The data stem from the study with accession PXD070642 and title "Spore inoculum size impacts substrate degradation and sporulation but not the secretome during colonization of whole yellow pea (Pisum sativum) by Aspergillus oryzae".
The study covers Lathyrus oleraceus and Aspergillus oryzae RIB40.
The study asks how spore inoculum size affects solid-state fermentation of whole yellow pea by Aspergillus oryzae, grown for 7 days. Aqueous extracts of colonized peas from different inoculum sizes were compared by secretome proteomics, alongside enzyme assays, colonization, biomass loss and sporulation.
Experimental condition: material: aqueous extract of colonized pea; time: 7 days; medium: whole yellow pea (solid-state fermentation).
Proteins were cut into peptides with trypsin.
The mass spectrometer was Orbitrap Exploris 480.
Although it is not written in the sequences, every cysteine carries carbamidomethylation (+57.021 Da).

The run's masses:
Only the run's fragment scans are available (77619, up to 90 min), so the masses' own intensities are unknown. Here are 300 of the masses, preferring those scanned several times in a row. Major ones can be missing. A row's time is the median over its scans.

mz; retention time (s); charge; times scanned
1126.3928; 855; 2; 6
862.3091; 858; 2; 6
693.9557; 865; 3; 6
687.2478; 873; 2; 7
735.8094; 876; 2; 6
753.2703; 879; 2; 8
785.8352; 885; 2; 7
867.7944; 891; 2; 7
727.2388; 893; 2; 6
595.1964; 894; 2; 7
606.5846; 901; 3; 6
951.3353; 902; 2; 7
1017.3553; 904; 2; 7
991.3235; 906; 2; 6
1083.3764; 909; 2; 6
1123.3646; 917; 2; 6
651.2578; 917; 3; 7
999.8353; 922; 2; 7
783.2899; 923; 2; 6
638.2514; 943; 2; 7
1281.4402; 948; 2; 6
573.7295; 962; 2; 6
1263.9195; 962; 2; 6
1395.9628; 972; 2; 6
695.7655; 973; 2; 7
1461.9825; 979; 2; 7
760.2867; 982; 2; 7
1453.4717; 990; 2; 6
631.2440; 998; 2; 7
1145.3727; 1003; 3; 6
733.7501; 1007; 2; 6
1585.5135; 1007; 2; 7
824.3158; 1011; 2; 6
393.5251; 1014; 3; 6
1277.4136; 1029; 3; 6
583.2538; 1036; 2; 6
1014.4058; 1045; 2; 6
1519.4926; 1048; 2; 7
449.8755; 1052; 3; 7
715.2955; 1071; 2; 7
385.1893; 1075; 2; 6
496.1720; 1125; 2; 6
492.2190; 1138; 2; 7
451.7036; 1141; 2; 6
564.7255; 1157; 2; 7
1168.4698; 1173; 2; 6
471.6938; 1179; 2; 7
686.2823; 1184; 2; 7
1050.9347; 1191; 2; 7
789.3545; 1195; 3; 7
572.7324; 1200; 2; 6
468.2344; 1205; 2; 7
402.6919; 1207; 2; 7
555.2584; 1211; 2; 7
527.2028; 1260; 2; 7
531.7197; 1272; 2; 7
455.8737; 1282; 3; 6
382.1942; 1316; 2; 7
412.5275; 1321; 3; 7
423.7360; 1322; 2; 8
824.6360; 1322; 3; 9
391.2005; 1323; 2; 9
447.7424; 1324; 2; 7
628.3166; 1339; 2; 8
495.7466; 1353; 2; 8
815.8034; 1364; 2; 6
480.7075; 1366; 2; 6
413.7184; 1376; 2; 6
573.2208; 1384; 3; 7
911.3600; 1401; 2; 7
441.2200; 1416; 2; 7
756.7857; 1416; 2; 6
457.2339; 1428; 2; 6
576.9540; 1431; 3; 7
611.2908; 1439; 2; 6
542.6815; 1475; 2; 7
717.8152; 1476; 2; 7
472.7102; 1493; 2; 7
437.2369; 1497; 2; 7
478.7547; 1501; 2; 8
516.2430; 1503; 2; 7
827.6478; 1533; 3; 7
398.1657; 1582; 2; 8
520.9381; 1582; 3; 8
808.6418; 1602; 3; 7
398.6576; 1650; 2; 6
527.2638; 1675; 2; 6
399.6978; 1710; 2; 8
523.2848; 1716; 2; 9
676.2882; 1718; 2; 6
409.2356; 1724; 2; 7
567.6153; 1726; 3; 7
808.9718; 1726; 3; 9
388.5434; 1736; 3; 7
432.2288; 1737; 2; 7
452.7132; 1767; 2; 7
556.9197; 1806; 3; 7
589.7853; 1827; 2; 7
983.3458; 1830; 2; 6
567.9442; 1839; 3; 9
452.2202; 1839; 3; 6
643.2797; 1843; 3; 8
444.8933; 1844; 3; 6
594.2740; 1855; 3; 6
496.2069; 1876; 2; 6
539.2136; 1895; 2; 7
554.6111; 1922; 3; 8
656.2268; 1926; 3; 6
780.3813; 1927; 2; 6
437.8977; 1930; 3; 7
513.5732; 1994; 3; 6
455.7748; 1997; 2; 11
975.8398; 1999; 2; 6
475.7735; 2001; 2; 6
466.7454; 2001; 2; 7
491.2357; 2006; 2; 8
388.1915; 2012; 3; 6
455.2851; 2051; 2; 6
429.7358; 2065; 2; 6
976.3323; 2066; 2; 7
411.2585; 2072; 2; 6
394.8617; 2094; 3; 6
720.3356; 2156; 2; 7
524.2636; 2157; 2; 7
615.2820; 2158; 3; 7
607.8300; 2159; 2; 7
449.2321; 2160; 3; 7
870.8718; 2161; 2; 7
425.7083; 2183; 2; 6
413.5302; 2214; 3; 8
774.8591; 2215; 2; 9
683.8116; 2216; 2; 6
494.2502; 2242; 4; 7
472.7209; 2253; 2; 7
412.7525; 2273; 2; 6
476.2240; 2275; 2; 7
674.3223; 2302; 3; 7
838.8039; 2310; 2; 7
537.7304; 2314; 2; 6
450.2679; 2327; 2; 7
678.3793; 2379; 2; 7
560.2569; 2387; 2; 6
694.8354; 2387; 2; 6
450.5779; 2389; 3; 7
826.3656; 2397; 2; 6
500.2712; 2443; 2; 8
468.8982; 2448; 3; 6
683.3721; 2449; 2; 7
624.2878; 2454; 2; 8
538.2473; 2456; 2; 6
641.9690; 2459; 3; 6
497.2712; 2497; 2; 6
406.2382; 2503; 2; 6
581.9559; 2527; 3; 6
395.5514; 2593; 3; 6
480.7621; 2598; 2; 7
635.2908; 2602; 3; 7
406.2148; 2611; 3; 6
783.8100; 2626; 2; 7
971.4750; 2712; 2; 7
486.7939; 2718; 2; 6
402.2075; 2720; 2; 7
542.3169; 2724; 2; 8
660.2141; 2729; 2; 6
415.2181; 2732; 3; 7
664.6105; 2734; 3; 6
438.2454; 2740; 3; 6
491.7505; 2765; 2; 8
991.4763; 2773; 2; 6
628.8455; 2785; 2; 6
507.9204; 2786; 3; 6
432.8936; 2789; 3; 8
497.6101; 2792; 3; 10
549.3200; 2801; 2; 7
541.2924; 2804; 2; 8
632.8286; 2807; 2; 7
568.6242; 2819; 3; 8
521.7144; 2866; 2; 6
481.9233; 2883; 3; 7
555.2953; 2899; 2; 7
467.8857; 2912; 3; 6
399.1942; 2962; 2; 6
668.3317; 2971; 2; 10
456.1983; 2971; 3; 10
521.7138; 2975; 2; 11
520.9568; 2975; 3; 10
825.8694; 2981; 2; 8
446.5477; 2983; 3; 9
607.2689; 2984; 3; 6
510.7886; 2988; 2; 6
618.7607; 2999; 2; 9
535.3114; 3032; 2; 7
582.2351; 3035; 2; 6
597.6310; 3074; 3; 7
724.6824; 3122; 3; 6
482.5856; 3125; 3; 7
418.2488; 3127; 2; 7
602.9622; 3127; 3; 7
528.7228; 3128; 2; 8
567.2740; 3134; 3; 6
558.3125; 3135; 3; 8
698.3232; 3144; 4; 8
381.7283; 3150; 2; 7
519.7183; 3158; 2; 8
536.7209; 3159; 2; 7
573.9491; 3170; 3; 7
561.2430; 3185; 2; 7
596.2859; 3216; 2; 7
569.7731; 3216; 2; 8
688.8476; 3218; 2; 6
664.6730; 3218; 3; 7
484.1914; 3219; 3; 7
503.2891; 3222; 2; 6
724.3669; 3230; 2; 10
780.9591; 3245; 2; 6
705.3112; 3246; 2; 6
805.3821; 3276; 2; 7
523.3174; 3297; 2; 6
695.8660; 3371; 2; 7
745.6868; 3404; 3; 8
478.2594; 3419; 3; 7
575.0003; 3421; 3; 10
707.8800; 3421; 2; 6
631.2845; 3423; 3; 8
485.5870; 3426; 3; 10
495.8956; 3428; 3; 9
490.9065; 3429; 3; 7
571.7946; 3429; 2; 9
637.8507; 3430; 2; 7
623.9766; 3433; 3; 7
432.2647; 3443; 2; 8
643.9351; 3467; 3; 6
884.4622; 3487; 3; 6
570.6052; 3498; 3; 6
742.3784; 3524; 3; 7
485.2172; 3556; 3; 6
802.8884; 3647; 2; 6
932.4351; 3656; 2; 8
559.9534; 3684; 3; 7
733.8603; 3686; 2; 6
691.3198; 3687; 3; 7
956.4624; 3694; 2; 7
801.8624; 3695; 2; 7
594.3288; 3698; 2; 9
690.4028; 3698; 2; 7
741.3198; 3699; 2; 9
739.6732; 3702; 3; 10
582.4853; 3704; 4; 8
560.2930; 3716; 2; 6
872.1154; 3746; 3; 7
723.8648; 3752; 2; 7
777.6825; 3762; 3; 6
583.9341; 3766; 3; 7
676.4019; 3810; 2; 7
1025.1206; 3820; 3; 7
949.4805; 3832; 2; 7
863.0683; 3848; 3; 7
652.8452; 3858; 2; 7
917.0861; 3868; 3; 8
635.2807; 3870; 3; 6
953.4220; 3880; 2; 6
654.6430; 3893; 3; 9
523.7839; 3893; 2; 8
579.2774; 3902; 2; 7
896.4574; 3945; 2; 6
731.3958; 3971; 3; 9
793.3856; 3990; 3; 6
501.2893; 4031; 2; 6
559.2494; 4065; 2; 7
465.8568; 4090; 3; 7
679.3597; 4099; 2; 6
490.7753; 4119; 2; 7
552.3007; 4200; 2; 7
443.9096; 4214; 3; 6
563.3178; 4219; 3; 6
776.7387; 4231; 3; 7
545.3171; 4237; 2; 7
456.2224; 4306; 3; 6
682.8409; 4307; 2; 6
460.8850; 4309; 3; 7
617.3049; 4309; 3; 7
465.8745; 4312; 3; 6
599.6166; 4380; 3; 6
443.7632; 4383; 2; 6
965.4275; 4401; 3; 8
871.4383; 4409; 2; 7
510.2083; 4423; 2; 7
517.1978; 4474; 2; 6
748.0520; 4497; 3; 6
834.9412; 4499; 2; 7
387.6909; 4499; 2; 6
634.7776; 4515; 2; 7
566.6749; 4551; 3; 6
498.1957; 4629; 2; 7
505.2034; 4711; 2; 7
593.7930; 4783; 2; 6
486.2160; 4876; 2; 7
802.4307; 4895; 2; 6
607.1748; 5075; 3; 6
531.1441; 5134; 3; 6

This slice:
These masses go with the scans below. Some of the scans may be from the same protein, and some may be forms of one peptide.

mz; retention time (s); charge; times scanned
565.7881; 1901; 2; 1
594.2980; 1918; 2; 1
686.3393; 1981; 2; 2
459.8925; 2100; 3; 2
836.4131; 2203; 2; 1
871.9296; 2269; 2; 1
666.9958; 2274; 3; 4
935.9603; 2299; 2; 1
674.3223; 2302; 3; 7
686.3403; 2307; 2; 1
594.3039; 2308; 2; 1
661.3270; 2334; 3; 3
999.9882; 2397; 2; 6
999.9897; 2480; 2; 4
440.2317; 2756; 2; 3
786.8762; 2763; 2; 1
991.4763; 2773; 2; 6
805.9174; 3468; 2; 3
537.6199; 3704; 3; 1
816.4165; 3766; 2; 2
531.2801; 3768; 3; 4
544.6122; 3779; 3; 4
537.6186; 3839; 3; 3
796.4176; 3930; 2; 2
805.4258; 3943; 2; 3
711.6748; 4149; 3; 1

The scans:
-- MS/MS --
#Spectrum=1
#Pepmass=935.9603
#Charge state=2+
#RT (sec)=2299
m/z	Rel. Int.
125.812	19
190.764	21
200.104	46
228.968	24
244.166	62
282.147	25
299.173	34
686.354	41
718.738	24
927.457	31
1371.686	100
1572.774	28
First choice: QAVSNPSGGLSDGSGLAEPK (prob. 60%)
Interpreted peaks: {"1371.686": "y15", "244.166": "y2", "200.104": "b2", "686.354": "y15 2+", "299.173": "b3", "927.457": "prec-NH3 2+", "1572.774": "y17", "282.147": "b3-NH3"}

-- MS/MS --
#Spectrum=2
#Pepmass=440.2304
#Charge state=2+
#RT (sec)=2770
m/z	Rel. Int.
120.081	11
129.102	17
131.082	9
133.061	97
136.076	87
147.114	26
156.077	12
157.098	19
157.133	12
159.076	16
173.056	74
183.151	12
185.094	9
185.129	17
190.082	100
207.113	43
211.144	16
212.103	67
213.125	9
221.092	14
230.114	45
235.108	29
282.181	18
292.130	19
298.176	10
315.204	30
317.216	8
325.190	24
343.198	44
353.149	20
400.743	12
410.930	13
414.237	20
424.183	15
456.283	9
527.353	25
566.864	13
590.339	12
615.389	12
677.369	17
First choice: ASALIAYGN (prob. 99%)
Interpreted peaks: {"190.082": "y2", "133.061": "y1", "136.076": "imm. Y", "173.056": "y2-NH3", "212.103": "b3-H2O", "230.114": "b3", "343.198": "b4", "207.113": "AY-CO internal", "315.204": "a4", "235.108": "AY internal", "325.190": "b4-H2O", "353.149": "y3", "292.130": "AYG internal", "185.129": "AL internal", "159.076": "b2", "424.183": "y4", "221.092": "YG internal", "157.133": "AL-CO internal", "456.283": "b5", "131.082": "a2"}

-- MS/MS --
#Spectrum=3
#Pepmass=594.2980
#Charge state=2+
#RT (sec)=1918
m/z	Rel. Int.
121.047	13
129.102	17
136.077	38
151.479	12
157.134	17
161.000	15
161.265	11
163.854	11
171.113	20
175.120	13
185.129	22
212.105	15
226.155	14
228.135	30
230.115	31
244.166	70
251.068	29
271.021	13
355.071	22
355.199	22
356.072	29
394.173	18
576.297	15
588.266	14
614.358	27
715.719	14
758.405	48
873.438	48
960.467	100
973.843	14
First choice: GGLSDGSGLAEPK (prob. 90%)
Interpreted peaks: {"960.467": "y10", "244.166": "y2", "758.405": "y8", "873.438": "y9", "228.135": "b3", "614.358": "y6", "185.129": "LA internal", "355.199": "y3-H2O", "171.113": "GL internal", "157.134": "LA-CO internal", "129.102": "y1-H2O", "226.155": "y2-H2O"}

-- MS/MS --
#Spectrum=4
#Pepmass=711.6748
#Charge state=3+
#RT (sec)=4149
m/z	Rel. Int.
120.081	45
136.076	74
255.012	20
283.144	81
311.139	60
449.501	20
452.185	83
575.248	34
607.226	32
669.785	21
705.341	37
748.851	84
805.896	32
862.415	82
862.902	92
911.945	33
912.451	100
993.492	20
First choice: FYVNISQFTDSW(diox)GRPQR (prob. 35%)
Interpreted peaks: {"748.851": "y12 2+", "862.415": "y14 2+", "283.144": "a2", "136.076": "imm. Y", "311.139": "b2", "120.081": "imm. F", "705.341": "y11 2+", "911.945": "y15 2+", "993.492": "y16 2+"}

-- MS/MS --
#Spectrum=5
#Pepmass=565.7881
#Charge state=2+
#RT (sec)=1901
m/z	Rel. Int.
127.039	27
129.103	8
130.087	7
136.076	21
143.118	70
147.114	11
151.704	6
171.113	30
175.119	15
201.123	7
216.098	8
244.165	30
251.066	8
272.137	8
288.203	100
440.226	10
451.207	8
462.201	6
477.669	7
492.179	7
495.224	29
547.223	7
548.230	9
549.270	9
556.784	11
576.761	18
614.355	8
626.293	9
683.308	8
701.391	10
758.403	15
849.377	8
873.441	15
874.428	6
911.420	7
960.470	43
Compared with scan 3, this peptide measures about 57.02 Da lighter. Shared peaks include that scan's y2, y6, y8, y9 and y10. Moved by the same mass: that scan's b3 to 171.113 (b2 here).
First choice: GLSDGSGLAEPK (prob. 99%)
Interpreted peaks: {"143.118": "a2", "960.470": "y10", "171.113": "b2", "244.165": "y2", "758.403": "y8", "873.441": "y9", "147.114": "y1", "556.784": "prec-H2O 2+", "701.391": "y7", "129.103": "y1-H2O", "614.355": "y6", "201.123": "LS internal", "130.087": "y1-NH3"}

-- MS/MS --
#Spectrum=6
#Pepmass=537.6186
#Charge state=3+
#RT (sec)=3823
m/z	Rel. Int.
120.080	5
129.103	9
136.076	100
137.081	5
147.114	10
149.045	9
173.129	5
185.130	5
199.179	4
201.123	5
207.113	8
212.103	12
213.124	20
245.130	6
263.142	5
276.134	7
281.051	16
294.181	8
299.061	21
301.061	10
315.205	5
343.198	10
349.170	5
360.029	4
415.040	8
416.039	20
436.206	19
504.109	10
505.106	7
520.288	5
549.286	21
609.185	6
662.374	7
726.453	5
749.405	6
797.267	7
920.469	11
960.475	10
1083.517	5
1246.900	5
First choice: ASALIAYGNSLISSDK selected as M+1 (prob. 99%)
Interpreted peaks: {"136.076": "imm. Y", "549.286": "y5", "436.206": "y4", "212.103": "b3-H2O", "920.469": "y9", "147.114": "y1", "343.198": "b4", "129.103": "y1-H2O", "662.374": "y6", "749.405": "y7", "1083.517": "y10", "137.081": "imm. Y 13C", "173.129": "SL-CO internal", "185.130": "AL internal", "349.170": "y3", "201.123": "SL internal", "315.205": "a4"}

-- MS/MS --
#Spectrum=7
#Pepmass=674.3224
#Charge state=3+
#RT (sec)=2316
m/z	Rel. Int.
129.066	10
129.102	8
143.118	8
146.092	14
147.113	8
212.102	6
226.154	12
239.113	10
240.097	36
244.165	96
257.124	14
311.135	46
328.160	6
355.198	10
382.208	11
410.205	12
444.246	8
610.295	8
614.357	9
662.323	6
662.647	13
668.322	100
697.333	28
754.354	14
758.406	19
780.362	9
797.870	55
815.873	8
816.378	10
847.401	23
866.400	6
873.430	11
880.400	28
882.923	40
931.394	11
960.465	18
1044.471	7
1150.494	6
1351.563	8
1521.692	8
First choice: not identified

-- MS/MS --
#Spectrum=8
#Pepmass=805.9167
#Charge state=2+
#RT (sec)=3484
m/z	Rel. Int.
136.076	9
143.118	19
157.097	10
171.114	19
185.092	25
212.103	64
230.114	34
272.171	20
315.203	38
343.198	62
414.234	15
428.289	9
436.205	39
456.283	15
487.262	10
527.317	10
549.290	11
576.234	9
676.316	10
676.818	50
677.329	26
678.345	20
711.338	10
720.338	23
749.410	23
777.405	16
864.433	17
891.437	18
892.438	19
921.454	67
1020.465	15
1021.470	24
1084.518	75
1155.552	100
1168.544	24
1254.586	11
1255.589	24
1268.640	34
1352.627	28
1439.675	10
Compared with scan 2, this peptide measures about 731.37 Da heavier. Recurring here: that scan's b3, b4 and b5. Shifted by that mass: scan 2's y1 to 864.433 (y8 here), y2 to 921.454 (y9 here), y3 to 1084.518 (y10 here), y4 to 1155.552 (y11 here).
First choice: ASALIAYGN(deam)SLISSDK (prob. 99%)
Interpreted peaks: {"1155.552": "y11", "1084.518": "y10", "921.454": "y9", "212.103": "b3-H2O", "343.198": "b4", "436.205": "y4", "315.203": "a4", "1268.640": "y12", "230.114": "b3", "749.410": "y7", "864.433": "y8", "456.283": "b5", "549.290": "y5", "527.317": "b6", "136.076": "imm. Y", "428.289": "a5"}

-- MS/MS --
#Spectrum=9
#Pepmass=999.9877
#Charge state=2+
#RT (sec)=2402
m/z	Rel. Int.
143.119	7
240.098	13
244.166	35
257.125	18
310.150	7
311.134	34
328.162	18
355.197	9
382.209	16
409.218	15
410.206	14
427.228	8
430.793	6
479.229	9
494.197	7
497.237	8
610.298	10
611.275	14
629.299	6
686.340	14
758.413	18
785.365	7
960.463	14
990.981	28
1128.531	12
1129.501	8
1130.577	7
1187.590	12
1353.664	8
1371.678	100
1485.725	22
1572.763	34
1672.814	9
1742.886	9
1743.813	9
Against scan 3, this peptide measures about 811.38 Da heavier. Shared peaks include that scan's y2, y8 and y10.
First choice: QQAVSNPSGGLSDGSGLAEPK (prob. 99%)
Interpreted peaks: {"1371.678": "y15", "244.166": "y2", "1572.763": "y17", "311.134": "b3-NH3", "990.981": "prec-H2O 2+", "1485.725": "y16", "328.162": "b3", "758.413": "y8", "257.125": "b2", "409.218": "b4-H2O", "410.206": "b4-NH3", "960.463": "y10", "686.340": "y15 2+", "611.275": "b6-NH3", "240.098": "b2-NH3", "1187.590": "y13", "610.298": "b6-H2O", "355.197": "y3-H2O", "1742.886": "y19", "427.228": "b4", "1353.664": "y15-H2O", "497.237": "b5-NH3", "1130.577": "y12", "310.150": "b3-H2O", "629.299": "y14-NH3 2+"}

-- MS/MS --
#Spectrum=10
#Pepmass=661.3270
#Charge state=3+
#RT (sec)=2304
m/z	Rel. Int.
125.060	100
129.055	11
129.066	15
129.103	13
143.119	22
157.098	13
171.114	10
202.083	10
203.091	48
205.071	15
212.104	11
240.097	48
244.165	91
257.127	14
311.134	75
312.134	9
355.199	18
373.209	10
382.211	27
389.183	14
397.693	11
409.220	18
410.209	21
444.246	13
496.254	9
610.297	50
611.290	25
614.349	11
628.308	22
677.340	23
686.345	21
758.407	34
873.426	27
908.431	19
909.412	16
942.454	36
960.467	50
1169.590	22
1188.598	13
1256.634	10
Compared with scan 9, the neutral mass is about 17.00 Da lighter. Recurring here: scan 9's y2, y8, y10 and y15 2+.
First choice: (pyro)-QQAVSNPSGGLSDGSGLAEPK (prob. 90%)
Interpreted peaks: {"244.165": "y2", "311.134": "b3", "960.467": "y10", "240.097": "b2", "942.454": "y10-H2O", "758.407": "y8", "382.211": "a4", "873.426": "y9", "611.290": "b6", "677.340": "y15-H2O 2+", "143.119": "AV-CO internal", "1169.590": "y13-H2O", "410.209": "b4", "686.345": "y15 2+", "355.199": "y3-H2O", "909.412": "b10", "444.246": "y4", "129.103": "y1-H2O", "614.349": "y6", "212.104": "a2", "171.114": "AV internal", "202.083": "SN internal", "373.209": "y3", "1256.634": "y14-H2O"}

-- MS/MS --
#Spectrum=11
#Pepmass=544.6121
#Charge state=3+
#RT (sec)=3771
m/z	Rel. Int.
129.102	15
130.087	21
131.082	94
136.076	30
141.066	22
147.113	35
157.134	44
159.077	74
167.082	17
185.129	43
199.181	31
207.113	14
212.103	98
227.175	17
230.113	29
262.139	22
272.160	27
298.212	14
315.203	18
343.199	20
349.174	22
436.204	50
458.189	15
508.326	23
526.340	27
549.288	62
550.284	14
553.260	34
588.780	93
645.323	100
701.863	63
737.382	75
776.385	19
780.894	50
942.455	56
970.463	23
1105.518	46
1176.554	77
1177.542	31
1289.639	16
First choice: no reliable match

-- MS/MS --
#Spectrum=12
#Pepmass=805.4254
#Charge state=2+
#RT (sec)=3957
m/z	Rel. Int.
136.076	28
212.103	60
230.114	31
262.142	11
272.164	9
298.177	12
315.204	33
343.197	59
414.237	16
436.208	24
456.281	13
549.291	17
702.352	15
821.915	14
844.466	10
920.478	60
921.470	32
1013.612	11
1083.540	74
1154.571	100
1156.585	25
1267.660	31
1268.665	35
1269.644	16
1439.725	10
Compared with scan 8, the neutral mass is about 0.98 Da lighter. The peaks in common include that scan's b3, b4, b5, y4 and y5. Moved by the same mass: that scan's y9 to 920.478, y10 to 1083.540, y11 to 1154.571, y12 to 1267.660.
First choice: ASALIAYGNSLISSDK (prob. 99%)
Interpreted peaks: {"1154.571": "y11", "1083.540": "y10", "920.478": "y9", "212.103": "b3-H2O", "343.197": "b4", "1268.665": "y12 13C", "315.204": "a4", "230.114": "b3", "1267.660": "y12", "136.076": "imm. Y", "436.208": "y4", "549.291": "y5", "456.281": "b5", "262.142": "y2", "272.164": "SAL internal"}

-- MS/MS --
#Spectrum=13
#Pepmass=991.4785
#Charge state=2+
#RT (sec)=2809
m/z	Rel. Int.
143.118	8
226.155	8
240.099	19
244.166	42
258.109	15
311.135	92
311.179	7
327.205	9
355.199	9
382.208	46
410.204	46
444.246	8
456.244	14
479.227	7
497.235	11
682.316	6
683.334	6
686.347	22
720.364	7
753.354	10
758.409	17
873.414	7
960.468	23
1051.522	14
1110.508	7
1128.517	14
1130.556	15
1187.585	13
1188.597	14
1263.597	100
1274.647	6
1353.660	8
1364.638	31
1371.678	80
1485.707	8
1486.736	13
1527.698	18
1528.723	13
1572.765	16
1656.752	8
The same neutral mass as scan 10, in a different charge state, but 8 min later. The peaks in common include scan 10's b3, b4, y2, y4, y8, y9, y10 and y15 2+.
First choice: (pyro)-QQAVSNPSGGLSDGSGLAEPK (prob. 99%)
Interpreted peaks: {"311.135": "b3", "1371.678": "y15", "410.204": "b4", "382.208": "a4", "244.166": "y2", "960.468": "y10", "686.347": "y15 2+", "240.099": "b2", "758.409": "y8", "1572.765": "y17", "1130.556": "y12", "1188.597": "y13 13C", "1187.585": "y13", "497.235": "b5", "355.199": "y3-H2O", "1353.660": "y15-H2O", "226.155": "y2-H2O", "1485.707": "y16", "444.246": "y4", "873.414": "y9", "479.227": "b5-H2O", "1274.647": "y14"}

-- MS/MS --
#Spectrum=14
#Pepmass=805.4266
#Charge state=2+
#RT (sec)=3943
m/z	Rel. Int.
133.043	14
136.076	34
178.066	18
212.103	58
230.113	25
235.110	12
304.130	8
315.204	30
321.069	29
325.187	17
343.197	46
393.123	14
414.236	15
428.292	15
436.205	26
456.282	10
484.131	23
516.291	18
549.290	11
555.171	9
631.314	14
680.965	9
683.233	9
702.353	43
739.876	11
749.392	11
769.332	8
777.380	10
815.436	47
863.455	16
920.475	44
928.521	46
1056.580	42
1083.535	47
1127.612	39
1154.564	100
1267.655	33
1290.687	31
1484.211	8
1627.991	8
Same precursor as scan 12 and at about the same time. The peaks in common include that scan's b4, b5, y4, y5, y9, y10, y11 and y12.
First choice: ASALIAYGNSLISSDK (prob. 99%)
Interpreted peaks: {"1154.564": "y11", "212.103": "b3-H2O", "1083.535": "y10", "343.197": "b4", "920.475": "y9", "136.076": "imm. Y", "1267.655": "y12", "315.204": "a4", "436.205": "y4", "230.113": "b3", "325.187": "b4-H2O", "863.455": "y8", "235.110": "AY internal", "749.392": "y7", "549.290": "y5", "456.282": "b5"}

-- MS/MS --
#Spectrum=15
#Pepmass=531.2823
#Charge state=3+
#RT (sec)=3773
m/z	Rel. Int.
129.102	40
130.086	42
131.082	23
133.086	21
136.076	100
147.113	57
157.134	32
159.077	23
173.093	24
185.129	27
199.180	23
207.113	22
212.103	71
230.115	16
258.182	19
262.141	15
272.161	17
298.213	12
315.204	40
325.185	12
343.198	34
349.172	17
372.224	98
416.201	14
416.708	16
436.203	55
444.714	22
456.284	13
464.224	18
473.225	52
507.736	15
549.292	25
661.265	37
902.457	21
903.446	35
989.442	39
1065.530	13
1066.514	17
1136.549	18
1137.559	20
Relative to scan 12, the neutral mass is about 18.01 Da lighter. The peaks in common include scan 12's b3, b4, b5, y2, y4 and y5. Moved by the same mass: that scan's y9 to 902.457, y10 to 1065.530, y11 to 1136.549.
First choice: ASALIAYGNS(-h2o)LISSDK (prob. 85%)
Interpreted peaks: {"136.076": "imm. Y", "212.103": "b3-H2O", "147.113": "y1", "436.203": "y4", "130.086": "y1-NH3", "129.102": "y1-H2O", "315.204": "a4", "343.198": "b4", "157.134": "AL-CO internal", "185.129": "AL internal", "549.292": "y5", "159.077": "b2", "131.082": "a2", "902.457": "y9", "1137.559": "y11 13C", "1136.549": "y11", "272.161": "SAL internal", "349.172": "y3", "230.115": "b3", "262.141": "y2", "1065.530": "y10", "456.284": "b5", "325.185": "b4-H2O", "298.213": "ALI internal"}

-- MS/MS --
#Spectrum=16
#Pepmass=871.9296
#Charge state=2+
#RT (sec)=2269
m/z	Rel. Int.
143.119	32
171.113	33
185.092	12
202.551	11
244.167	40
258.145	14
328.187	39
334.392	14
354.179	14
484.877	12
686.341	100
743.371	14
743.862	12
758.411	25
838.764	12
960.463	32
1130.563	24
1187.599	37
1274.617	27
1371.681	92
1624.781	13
Compared with scan 9, this peptide measures about 256.12 Da lighter. The peaks in common include scan 9's y2, y8, y10, y12, y13, y15 and y15 2+. Shifted by that mass: that scan's b4 to 171.113 (b2 here).
First choice: AVSNPSGGLSDGSGLAEPK (prob. 99%)
Interpreted peaks: {"686.341": "y15 2+", "1371.681": "y15", "244.167": "y2", "1187.599": "y13", "171.113": "b2", "143.119": "a2", "960.463": "y10", "1274.617": "y14", "758.411": "y8", "1130.563": "y12", "354.179": "b4-H2O", "258.145": "b3", "743.371": "y16 2+", "185.092": "PS internal"}

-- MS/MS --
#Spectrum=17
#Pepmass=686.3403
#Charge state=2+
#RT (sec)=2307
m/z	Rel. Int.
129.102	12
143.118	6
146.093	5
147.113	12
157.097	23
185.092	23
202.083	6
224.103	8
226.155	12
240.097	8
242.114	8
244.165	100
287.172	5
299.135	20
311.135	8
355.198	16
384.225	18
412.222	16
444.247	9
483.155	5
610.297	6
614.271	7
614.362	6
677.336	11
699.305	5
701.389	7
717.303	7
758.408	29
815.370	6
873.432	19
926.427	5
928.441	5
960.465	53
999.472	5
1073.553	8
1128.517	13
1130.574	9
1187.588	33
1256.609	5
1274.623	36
Relative to scan 3, the neutral mass is about 184.08 Da heavier. The peaks in common include that scan's y2, y6, y8, y9 and y10. Moved by the same mass: scan 3's b3 to 412.222 (b5 here).
First choice: PSGGLSDGSGLAEPK (prob. 99%)
Interpreted peaks: {"244.165": "y2", "960.465": "y10", "1274.623": "y14", "1187.588": "y13", "758.408": "y8", "185.092": "b2", "157.097": "a2", "299.135": "b4", "873.432": "y9", "384.225": "a5", "412.222": "b5", "355.198": "y3-H2O", "1128.517": "b13", "147.113": "y1", "129.102": "y1-H2O", "226.155": "y2-H2O", "677.336": "prec-H2O 2+", "444.247": "y4", "1130.574": "y12", "242.114": "b3", "1073.553": "y11", "224.103": "b3-H2O", "701.389": "y7", "614.271": "b7", "614.362": "y6", "202.083": "SGG internal", "999.472": "b12", "928.441": "b11", "1256.609": "y14-H2O"}

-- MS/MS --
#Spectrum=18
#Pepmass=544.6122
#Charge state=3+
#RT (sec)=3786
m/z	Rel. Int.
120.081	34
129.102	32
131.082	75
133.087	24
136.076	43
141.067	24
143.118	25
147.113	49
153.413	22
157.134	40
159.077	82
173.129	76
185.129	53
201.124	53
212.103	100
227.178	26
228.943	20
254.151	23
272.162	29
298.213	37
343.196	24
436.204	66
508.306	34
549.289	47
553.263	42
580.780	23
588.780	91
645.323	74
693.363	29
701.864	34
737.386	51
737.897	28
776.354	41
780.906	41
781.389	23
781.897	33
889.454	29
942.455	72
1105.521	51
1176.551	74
First choice: none found

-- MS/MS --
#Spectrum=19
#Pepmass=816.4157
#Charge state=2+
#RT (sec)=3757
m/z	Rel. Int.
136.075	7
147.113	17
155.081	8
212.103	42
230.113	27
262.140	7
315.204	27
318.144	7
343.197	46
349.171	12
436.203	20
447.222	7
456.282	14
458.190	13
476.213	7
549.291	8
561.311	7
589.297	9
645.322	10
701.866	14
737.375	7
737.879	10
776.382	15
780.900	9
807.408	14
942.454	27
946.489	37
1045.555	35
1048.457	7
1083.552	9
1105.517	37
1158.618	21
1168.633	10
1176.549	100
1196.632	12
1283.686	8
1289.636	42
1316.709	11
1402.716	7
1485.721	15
First choice: no reliable match

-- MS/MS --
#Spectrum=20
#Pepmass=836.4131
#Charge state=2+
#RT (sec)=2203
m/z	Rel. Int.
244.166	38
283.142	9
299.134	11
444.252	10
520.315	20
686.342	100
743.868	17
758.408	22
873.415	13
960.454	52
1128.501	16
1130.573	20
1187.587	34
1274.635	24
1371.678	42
Compared with scan 16, this peptide measures about 71.03 Da lighter. Recurring here: scan 16's y2, y8, y10, y12, y13, y14, y15 and y15 2+.
First choice: VSNPSGGLSDGSGLAEPK (prob. 99%)
Interpreted peaks: {"686.342": "y15 2+", "960.454": "y10", "1371.678": "y15", "244.166": "y2", "1187.587": "y13", "1274.635": "y14", "758.408": "y8", "1130.573": "y12", "873.415": "y9", "299.134": "SNP internal", "444.252": "y4", "283.142": "b3-H2O"}

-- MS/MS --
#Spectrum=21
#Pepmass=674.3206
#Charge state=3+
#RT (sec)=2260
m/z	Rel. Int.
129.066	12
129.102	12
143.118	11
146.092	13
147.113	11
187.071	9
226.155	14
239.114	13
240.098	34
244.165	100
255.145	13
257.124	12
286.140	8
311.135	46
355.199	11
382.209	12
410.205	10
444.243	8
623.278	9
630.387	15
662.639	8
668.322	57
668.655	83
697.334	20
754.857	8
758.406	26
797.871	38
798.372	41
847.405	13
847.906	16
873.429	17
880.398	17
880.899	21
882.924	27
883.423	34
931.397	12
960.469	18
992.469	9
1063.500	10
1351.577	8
First choice: unassigned

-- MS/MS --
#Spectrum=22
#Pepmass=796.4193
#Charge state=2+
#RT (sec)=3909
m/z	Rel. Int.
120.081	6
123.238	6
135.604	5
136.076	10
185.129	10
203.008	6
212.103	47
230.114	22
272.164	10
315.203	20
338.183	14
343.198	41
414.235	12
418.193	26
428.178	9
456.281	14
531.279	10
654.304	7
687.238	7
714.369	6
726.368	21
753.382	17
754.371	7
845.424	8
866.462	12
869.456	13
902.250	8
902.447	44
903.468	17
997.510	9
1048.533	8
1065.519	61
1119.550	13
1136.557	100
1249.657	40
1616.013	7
First choice: ASALIAYGNSLISSD(-h2o)K (prob. 30%) / ASALIAYGNSLIS(-h2o)SDK (prob. 30%) / ASALIAYGNSLISS(-h2o)DK (prob. 30%)
Interpreted peaks (first sequence): {"1136.557": "y11", "1065.519": "y10", "212.103": "b3-H2O", "902.447": "y9", "343.198": "b4", "1249.657": "y12", "418.193": "y4", "230.114": "b3", "315.203": "a4", "456.281": "b5", "531.279": "y5", "185.129": "AL internal", "136.076": "imm. Y", "845.424": "y8", "714.369": "y7-NH3"}

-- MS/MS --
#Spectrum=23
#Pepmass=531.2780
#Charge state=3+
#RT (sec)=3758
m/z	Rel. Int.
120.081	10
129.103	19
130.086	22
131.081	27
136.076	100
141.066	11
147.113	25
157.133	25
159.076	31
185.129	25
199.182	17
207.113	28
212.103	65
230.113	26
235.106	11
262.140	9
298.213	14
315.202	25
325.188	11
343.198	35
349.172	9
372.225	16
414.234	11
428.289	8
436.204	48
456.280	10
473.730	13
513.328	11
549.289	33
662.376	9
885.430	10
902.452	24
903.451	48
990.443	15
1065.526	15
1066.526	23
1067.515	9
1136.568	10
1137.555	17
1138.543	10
The same precursor as scan 15 and at about the same time. Recurring here: scan 15's y1, y2, y3, y4, y5, y9, y10 and y11.
First choice: ASALIAYGNS(-h2o)LISSDK (prob. 85%)
Interpreted peaks: {"136.076": "imm. Y", "212.103": "b3-H2O", "436.204": "y4", "343.198": "b4", "549.289": "y5", "159.076": "b2", "207.113": "AY-CO internal", "131.081": "a2", "230.113": "b3", "147.113": "y1", "315.202": "a4", "157.133": "AL-CO internal", "185.129": "AL internal", "902.452": "y9", "130.086": "y1-NH3", "129.103": "y1-H2O", "1065.526": "y10", "298.213": "ALI internal", "235.106": "AY internal", "325.188": "b4-H2O", "141.066": "b2-H2O", "885.430": "y9-NH3", "1136.568": "y11", "456.280": "b5", "349.172": "y3", "662.376": "y6", "262.140": "y2", "428.289": "a5"}

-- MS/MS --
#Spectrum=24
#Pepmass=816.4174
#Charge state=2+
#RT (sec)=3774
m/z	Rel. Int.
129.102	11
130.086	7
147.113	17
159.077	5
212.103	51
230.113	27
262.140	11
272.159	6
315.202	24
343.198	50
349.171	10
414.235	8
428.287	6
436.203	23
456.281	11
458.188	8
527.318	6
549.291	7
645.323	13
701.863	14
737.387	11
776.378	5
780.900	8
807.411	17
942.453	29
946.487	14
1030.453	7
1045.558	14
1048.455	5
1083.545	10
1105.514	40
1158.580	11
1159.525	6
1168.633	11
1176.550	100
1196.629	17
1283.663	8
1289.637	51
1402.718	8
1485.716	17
First choice: unknown

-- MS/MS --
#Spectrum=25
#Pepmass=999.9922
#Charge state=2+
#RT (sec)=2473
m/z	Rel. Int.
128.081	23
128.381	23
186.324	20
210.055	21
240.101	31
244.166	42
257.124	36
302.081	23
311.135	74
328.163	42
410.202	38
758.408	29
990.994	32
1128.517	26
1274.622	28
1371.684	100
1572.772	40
The same precursor as scan 9. Recurring here: scan 9's b2, b3, y2, y8, y15 and y17.
First choice: QQAVSNPSGGLSDGSGLAEPK (prob. 90%)
Interpreted peaks: {"1371.684": "y15", "311.135": "b3-NH3", "244.166": "y2", "328.163": "b3", "1572.772": "y17", "410.202": "b4-NH3", "257.124": "b2", "990.994": "prec-H2O 2+", "240.101": "b2-NH3", "758.408": "y8", "1274.622": "y14"}

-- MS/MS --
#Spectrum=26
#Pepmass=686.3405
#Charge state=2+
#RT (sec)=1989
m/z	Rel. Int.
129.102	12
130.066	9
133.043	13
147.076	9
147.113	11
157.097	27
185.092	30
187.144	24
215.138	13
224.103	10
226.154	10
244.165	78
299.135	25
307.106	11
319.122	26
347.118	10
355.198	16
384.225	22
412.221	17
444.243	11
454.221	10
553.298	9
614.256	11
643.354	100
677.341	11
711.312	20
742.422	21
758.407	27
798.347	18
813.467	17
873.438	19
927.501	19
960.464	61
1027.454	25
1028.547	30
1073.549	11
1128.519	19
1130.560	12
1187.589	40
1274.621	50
The same precursor as scan 17, but 5 min earlier. Recurring here: that scan's y4, y8, y9, y10, y11, y12, y13 and y14.
First choice: PSGGLSDGSGLAEPK (prob. 99%)
Interpreted peaks: {"244.165": "y2", "960.464": "y10", "1274.621": "y14", "1187.589": "y13", "185.092": "b2", "157.097": "a2", "758.407": "y8", "299.135": "b4", "384.225": "a5", "873.438": "y9", "1128.519": "b13", "412.221": "b5", "355.198": "y3-H2O", "1130.560": "y12", "129.102": "y1-H2O", "1073.549": "y11", "677.341": "prec-H2O 2+", "444.243": "y4", "147.113": "y1", "224.103": "b3-H2O", "347.118": "SDGS internal", "226.154": "y2-H2O"}

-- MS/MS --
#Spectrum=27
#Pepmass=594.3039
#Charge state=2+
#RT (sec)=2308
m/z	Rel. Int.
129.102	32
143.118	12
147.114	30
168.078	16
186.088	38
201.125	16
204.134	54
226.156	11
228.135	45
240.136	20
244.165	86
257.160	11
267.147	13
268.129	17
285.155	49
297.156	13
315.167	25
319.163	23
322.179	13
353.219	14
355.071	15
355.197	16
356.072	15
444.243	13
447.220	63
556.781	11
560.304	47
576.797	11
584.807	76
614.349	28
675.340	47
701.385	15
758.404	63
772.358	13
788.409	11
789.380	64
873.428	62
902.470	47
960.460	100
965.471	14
Same precursor as scan 3, but 6 min later. Recurring here: that scan's b3, y2, y6, y8, y9 and y10.
First choice: GGLSDGSGLAEPK (prob. 90%)
Interpreted peaks: {"960.460": "y10", "244.165": "y2", "758.404": "y8", "873.428": "y9", "228.135": "b3", "129.102": "y1-H2O", "147.114": "y1", "614.349": "y6", "315.167": "b4", "355.197": "y3-H2O", "701.385": "y7", "444.243": "y4", "297.156": "b4-H2O", "226.156": "y2-H2O", "556.781": "y12-H2O 2+"}

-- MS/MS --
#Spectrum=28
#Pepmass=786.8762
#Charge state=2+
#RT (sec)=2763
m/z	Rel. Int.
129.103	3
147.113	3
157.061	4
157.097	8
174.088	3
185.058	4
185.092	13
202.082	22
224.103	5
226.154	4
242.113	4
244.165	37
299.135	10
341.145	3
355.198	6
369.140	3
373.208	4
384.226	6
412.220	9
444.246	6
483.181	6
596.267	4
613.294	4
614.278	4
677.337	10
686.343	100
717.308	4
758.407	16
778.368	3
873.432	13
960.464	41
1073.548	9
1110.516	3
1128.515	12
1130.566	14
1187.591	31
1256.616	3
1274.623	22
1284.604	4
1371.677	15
Relative to scan 20, this peptide measures about 99.07 Da lighter. Shared peaks include scan 20's y8, y9, y10, y12, y13, y14, y15 and y15 2+.
First choice: SNPSGGLSDGSGLAEPK (prob. 99%)
Interpreted peaks: {"686.343": "y15 2+", "960.464": "y10", "244.165": "y2", "1187.591": "y13", "202.082": "b2", "1274.623": "y14", "758.407": "y8", "1371.677": "y15", "1130.566": "y12", "873.432": "y9", "185.092": "PS internal", "677.337": "y15-H2O 2+", "299.135": "b3", "1073.548": "y11", "412.220": "PSGGL internal", "157.097": "PS-CO internal", "483.181": "b6-NH3", "355.198": "y3-H2O", "444.246": "y4", "224.103": "PSG-H2O internal", "596.267": "b7-NH3", "613.294": "b7", "226.154": "y2-H2O", "242.113": "PSG internal", "185.058": "b2-NH3", "373.208": "y3", "174.088": "a2", "129.103": "y1-H2O", "147.113": "y1", "369.140": "b4-NH3", "1256.616": "y14-H2O", "778.368": "prec-NH3 2+"}

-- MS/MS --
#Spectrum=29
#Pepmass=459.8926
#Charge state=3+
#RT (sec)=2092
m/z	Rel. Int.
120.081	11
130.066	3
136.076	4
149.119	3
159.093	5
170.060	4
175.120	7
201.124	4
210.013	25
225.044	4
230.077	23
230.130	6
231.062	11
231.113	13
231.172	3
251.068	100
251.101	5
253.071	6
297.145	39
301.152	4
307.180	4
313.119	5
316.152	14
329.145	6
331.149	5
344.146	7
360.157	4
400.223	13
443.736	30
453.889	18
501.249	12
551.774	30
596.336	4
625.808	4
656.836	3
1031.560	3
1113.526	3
First choice: QFTDSWGRPQR (prob. 99%)
Interpreted peaks: {"443.736": "y7 2+", "551.774": "y9 2+", "453.889": "prec-H2O 3+", "501.249": "y8 2+", "120.081": "imm. F", "175.120": "y1", "159.093": "imm. W", "360.157": "b3-NH3", "307.180": "y5 2+"}

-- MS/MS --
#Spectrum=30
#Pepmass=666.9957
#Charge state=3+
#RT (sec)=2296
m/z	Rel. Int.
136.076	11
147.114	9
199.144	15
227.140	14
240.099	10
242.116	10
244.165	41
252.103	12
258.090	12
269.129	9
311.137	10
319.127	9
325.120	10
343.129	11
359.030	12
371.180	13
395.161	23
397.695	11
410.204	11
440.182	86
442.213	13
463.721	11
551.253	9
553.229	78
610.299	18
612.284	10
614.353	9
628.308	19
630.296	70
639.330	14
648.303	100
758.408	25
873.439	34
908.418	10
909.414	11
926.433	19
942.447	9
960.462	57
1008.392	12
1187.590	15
Same neutral mass as scan 9, at another charge, but 2 min earlier. Recurring here: that scan's y2, y8, y10 and y13.
First choice: QQAVSNPSGGLSDGSGLAEPK (prob. 90%)
Interpreted peaks: {"960.462": "y10", "244.165": "y2", "873.439": "y9", "758.408": "y8", "926.433": "b10", "628.308": "b6", "610.299": "b6-H2O", "1187.590": "y13", "227.140": "y2-NH3", "909.414": "b10-NH3", "410.204": "b4-NH3", "242.116": "PSG internal", "311.137": "b3-NH3", "240.099": "b2-NH3", "908.418": "b10-H2O", "147.114": "y1", "614.353": "y6", "942.447": "y10-H2O"}

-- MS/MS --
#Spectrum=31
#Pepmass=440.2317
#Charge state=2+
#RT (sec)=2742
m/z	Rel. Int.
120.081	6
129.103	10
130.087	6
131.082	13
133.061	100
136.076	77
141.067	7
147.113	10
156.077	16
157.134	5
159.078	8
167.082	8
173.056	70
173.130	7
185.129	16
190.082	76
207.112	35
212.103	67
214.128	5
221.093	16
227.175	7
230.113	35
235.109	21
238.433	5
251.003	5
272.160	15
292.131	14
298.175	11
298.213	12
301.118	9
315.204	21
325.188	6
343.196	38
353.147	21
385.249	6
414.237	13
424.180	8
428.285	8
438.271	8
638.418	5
Same precursor as scan 2 and at about the same time. The peaks in common include that scan's b2, b3, b4, y1, y2, y3 and y4.
First choice: ASALIAYGN (prob. 99%)
Interpreted peaks: {"133.061": "y1", "136.076": "imm. Y", "190.082": "y2", "173.056": "y2-NH3", "212.103": "b3-H2O", "343.196": "b4", "207.112": "AY-CO internal", "230.113": "b3", "353.147": "y3", "315.204": "a4", "235.109": "AY internal", "185.129": "AL internal", "221.093": "YG internal", "272.160": "SAL internal", "292.131": "AYG internal", "131.082": "a2", "298.213": "ALI internal", "424.180": "y4", "438.271": "b5-H2O", "159.078": "b2", "141.067": "b2-H2O", "227.175": "LI internal", "325.188": "b4-H2O", "157.134": "AL-CO internal"}

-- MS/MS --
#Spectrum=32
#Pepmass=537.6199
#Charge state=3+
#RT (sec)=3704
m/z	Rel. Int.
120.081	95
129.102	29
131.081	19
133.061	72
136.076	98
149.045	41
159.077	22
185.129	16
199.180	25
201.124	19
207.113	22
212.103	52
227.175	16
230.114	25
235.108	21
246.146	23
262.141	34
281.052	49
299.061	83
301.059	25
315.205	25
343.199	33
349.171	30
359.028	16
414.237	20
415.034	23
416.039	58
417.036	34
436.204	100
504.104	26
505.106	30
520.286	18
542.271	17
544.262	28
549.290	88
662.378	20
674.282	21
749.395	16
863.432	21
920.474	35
First choice: ASALIAYGNSLISSDK selected as M+1 (prob. 99%)
Interpreted peaks: {"436.204": "y4", "136.076": "imm. Y", "549.290": "y5", "212.103": "b3-H2O", "920.474": "y9", "262.141": "y2", "343.199": "b4", "349.171": "y3", "129.102": "y1-H2O", "199.180": "LI-CO internal", "315.205": "a4", "230.114": "b3", "207.113": "AY-CO internal", "159.077": "b2", "235.108": "AY internal", "662.378": "y6", "201.124": "SL internal", "131.081": "a2", "542.271": "y10 2+", "185.129": "AL internal", "227.175": "LI internal", "749.395": "y7"}

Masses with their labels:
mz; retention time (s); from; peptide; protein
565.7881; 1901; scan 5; GLSDGSGLAEPK; glucan 1,4-alpha-glucosidase (Q2ULP9)
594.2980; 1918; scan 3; GGLSDGSGLAEPK; glucan 1,4-alpha-glucosidase (Q2ULP9)
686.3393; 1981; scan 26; PSGGLSDGSGLAEPK; glucan 1,4-alpha-glucosidase (Q2ULP9)
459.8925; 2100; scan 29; QFTDSWGRPQR; glucan 1,4-alpha-glucosidase (Q2ULP9)
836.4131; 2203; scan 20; VSNPSGGLSDGSGLAEPK; glucan 1,4-alpha-glucosidase (Q2ULP9)
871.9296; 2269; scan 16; AVSNPSGGLSDGSGLAEPK; glucan 1,4-alpha-glucosidase (Q2ULP9)
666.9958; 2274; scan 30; QQAVSNPSGGLSDGSGLAEPK; glucan 1,4-alpha-glucosidase (Q2ULP9)
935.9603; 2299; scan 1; QAVSNPSGGLSDGSGLAEPK (uncertain); glucan 1,4-alpha-glucosidase (Q2ULP9), if the peptide is right
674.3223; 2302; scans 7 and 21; unlabelled; -
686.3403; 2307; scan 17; PSGGLSDGSGLAEPK; glucan 1,4-alpha-glucosidase (Q2ULP9)
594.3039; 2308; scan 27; GGLSDGSGLAEPK; glucan 1,4-alpha-glucosidase (Q2ULP9)
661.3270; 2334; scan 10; (pyro)-QQAVSNPSGGLSDGSGLAEPK; glucan 1,4-alpha-glucosidase (Q2ULP9)
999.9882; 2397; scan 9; QQAVSNPSGGLSDGSGLAEPK; glucan 1,4-alpha-glucosidase (Q2ULP9)
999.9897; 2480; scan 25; QQAVSNPSGGLSDGSGLAEPK; glucan 1,4-alpha-glucosidase (Q2ULP9)
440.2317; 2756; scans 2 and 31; ASALIAYGN; glucan 1,4-alpha-glucosidase (Q2ULP9)
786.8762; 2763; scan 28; SNPSGGLSDGSGLAEPK; glucan 1,4-alpha-glucosidase (Q2ULP9)
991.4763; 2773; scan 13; (pyro)-QQAVSNPSGGLSDGSGLAEPK; glucan 1,4-alpha-glucosidase (Q2ULP9)
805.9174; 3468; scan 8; ASALIAYGN(deam)SLISSDK; glucan 1,4-alpha-glucosidase (Q2ULP9)
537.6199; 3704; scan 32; ASALIAYGNSLISSDK selected as M+1; glucan 1,4-alpha-glucosidase (Q2ULP9)
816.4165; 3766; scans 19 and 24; unlabelled; -
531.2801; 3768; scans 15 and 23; ASALIAYGNS(-h2o)LISSDK; glucan 1,4-alpha-glucosidase (Q2ULP9)
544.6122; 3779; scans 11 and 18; unlabelled; -
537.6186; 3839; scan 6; ASALIAYGNSLISSDK selected as M+1; glucan 1,4-alpha-glucosidase (Q2ULP9)
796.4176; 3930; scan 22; ASALIAYGNSLISSD(-h2o)K (site uncertain); glucan 1,4-alpha-glucosidase (Q2ULP9)
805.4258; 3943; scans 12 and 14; ASALIAYGNSLISSDK; glucan 1,4-alpha-glucosidase (Q2ULP9)
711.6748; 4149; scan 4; FYVNISQFTDSW(diox)GRPQR (only a guess); glucan 1,4-alpha-glucosidase (Q2ULP9), if the peptide is right

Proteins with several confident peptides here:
- Scans 2, 3, 5, 6, 8, 9, 10, 12, 13, 14, 15, 16, 17, 20, 22, 23, 25, 26, 27, 28, 29, 30, 31 and 32: 10 peptides of glucan 1,4-alpha-glucosidase (AO090003000321, Q2ULP9). These scans cover residues 115-135, 142-152 and 159-174 of its 493 residues. Scans 1 and 4 may belong here too.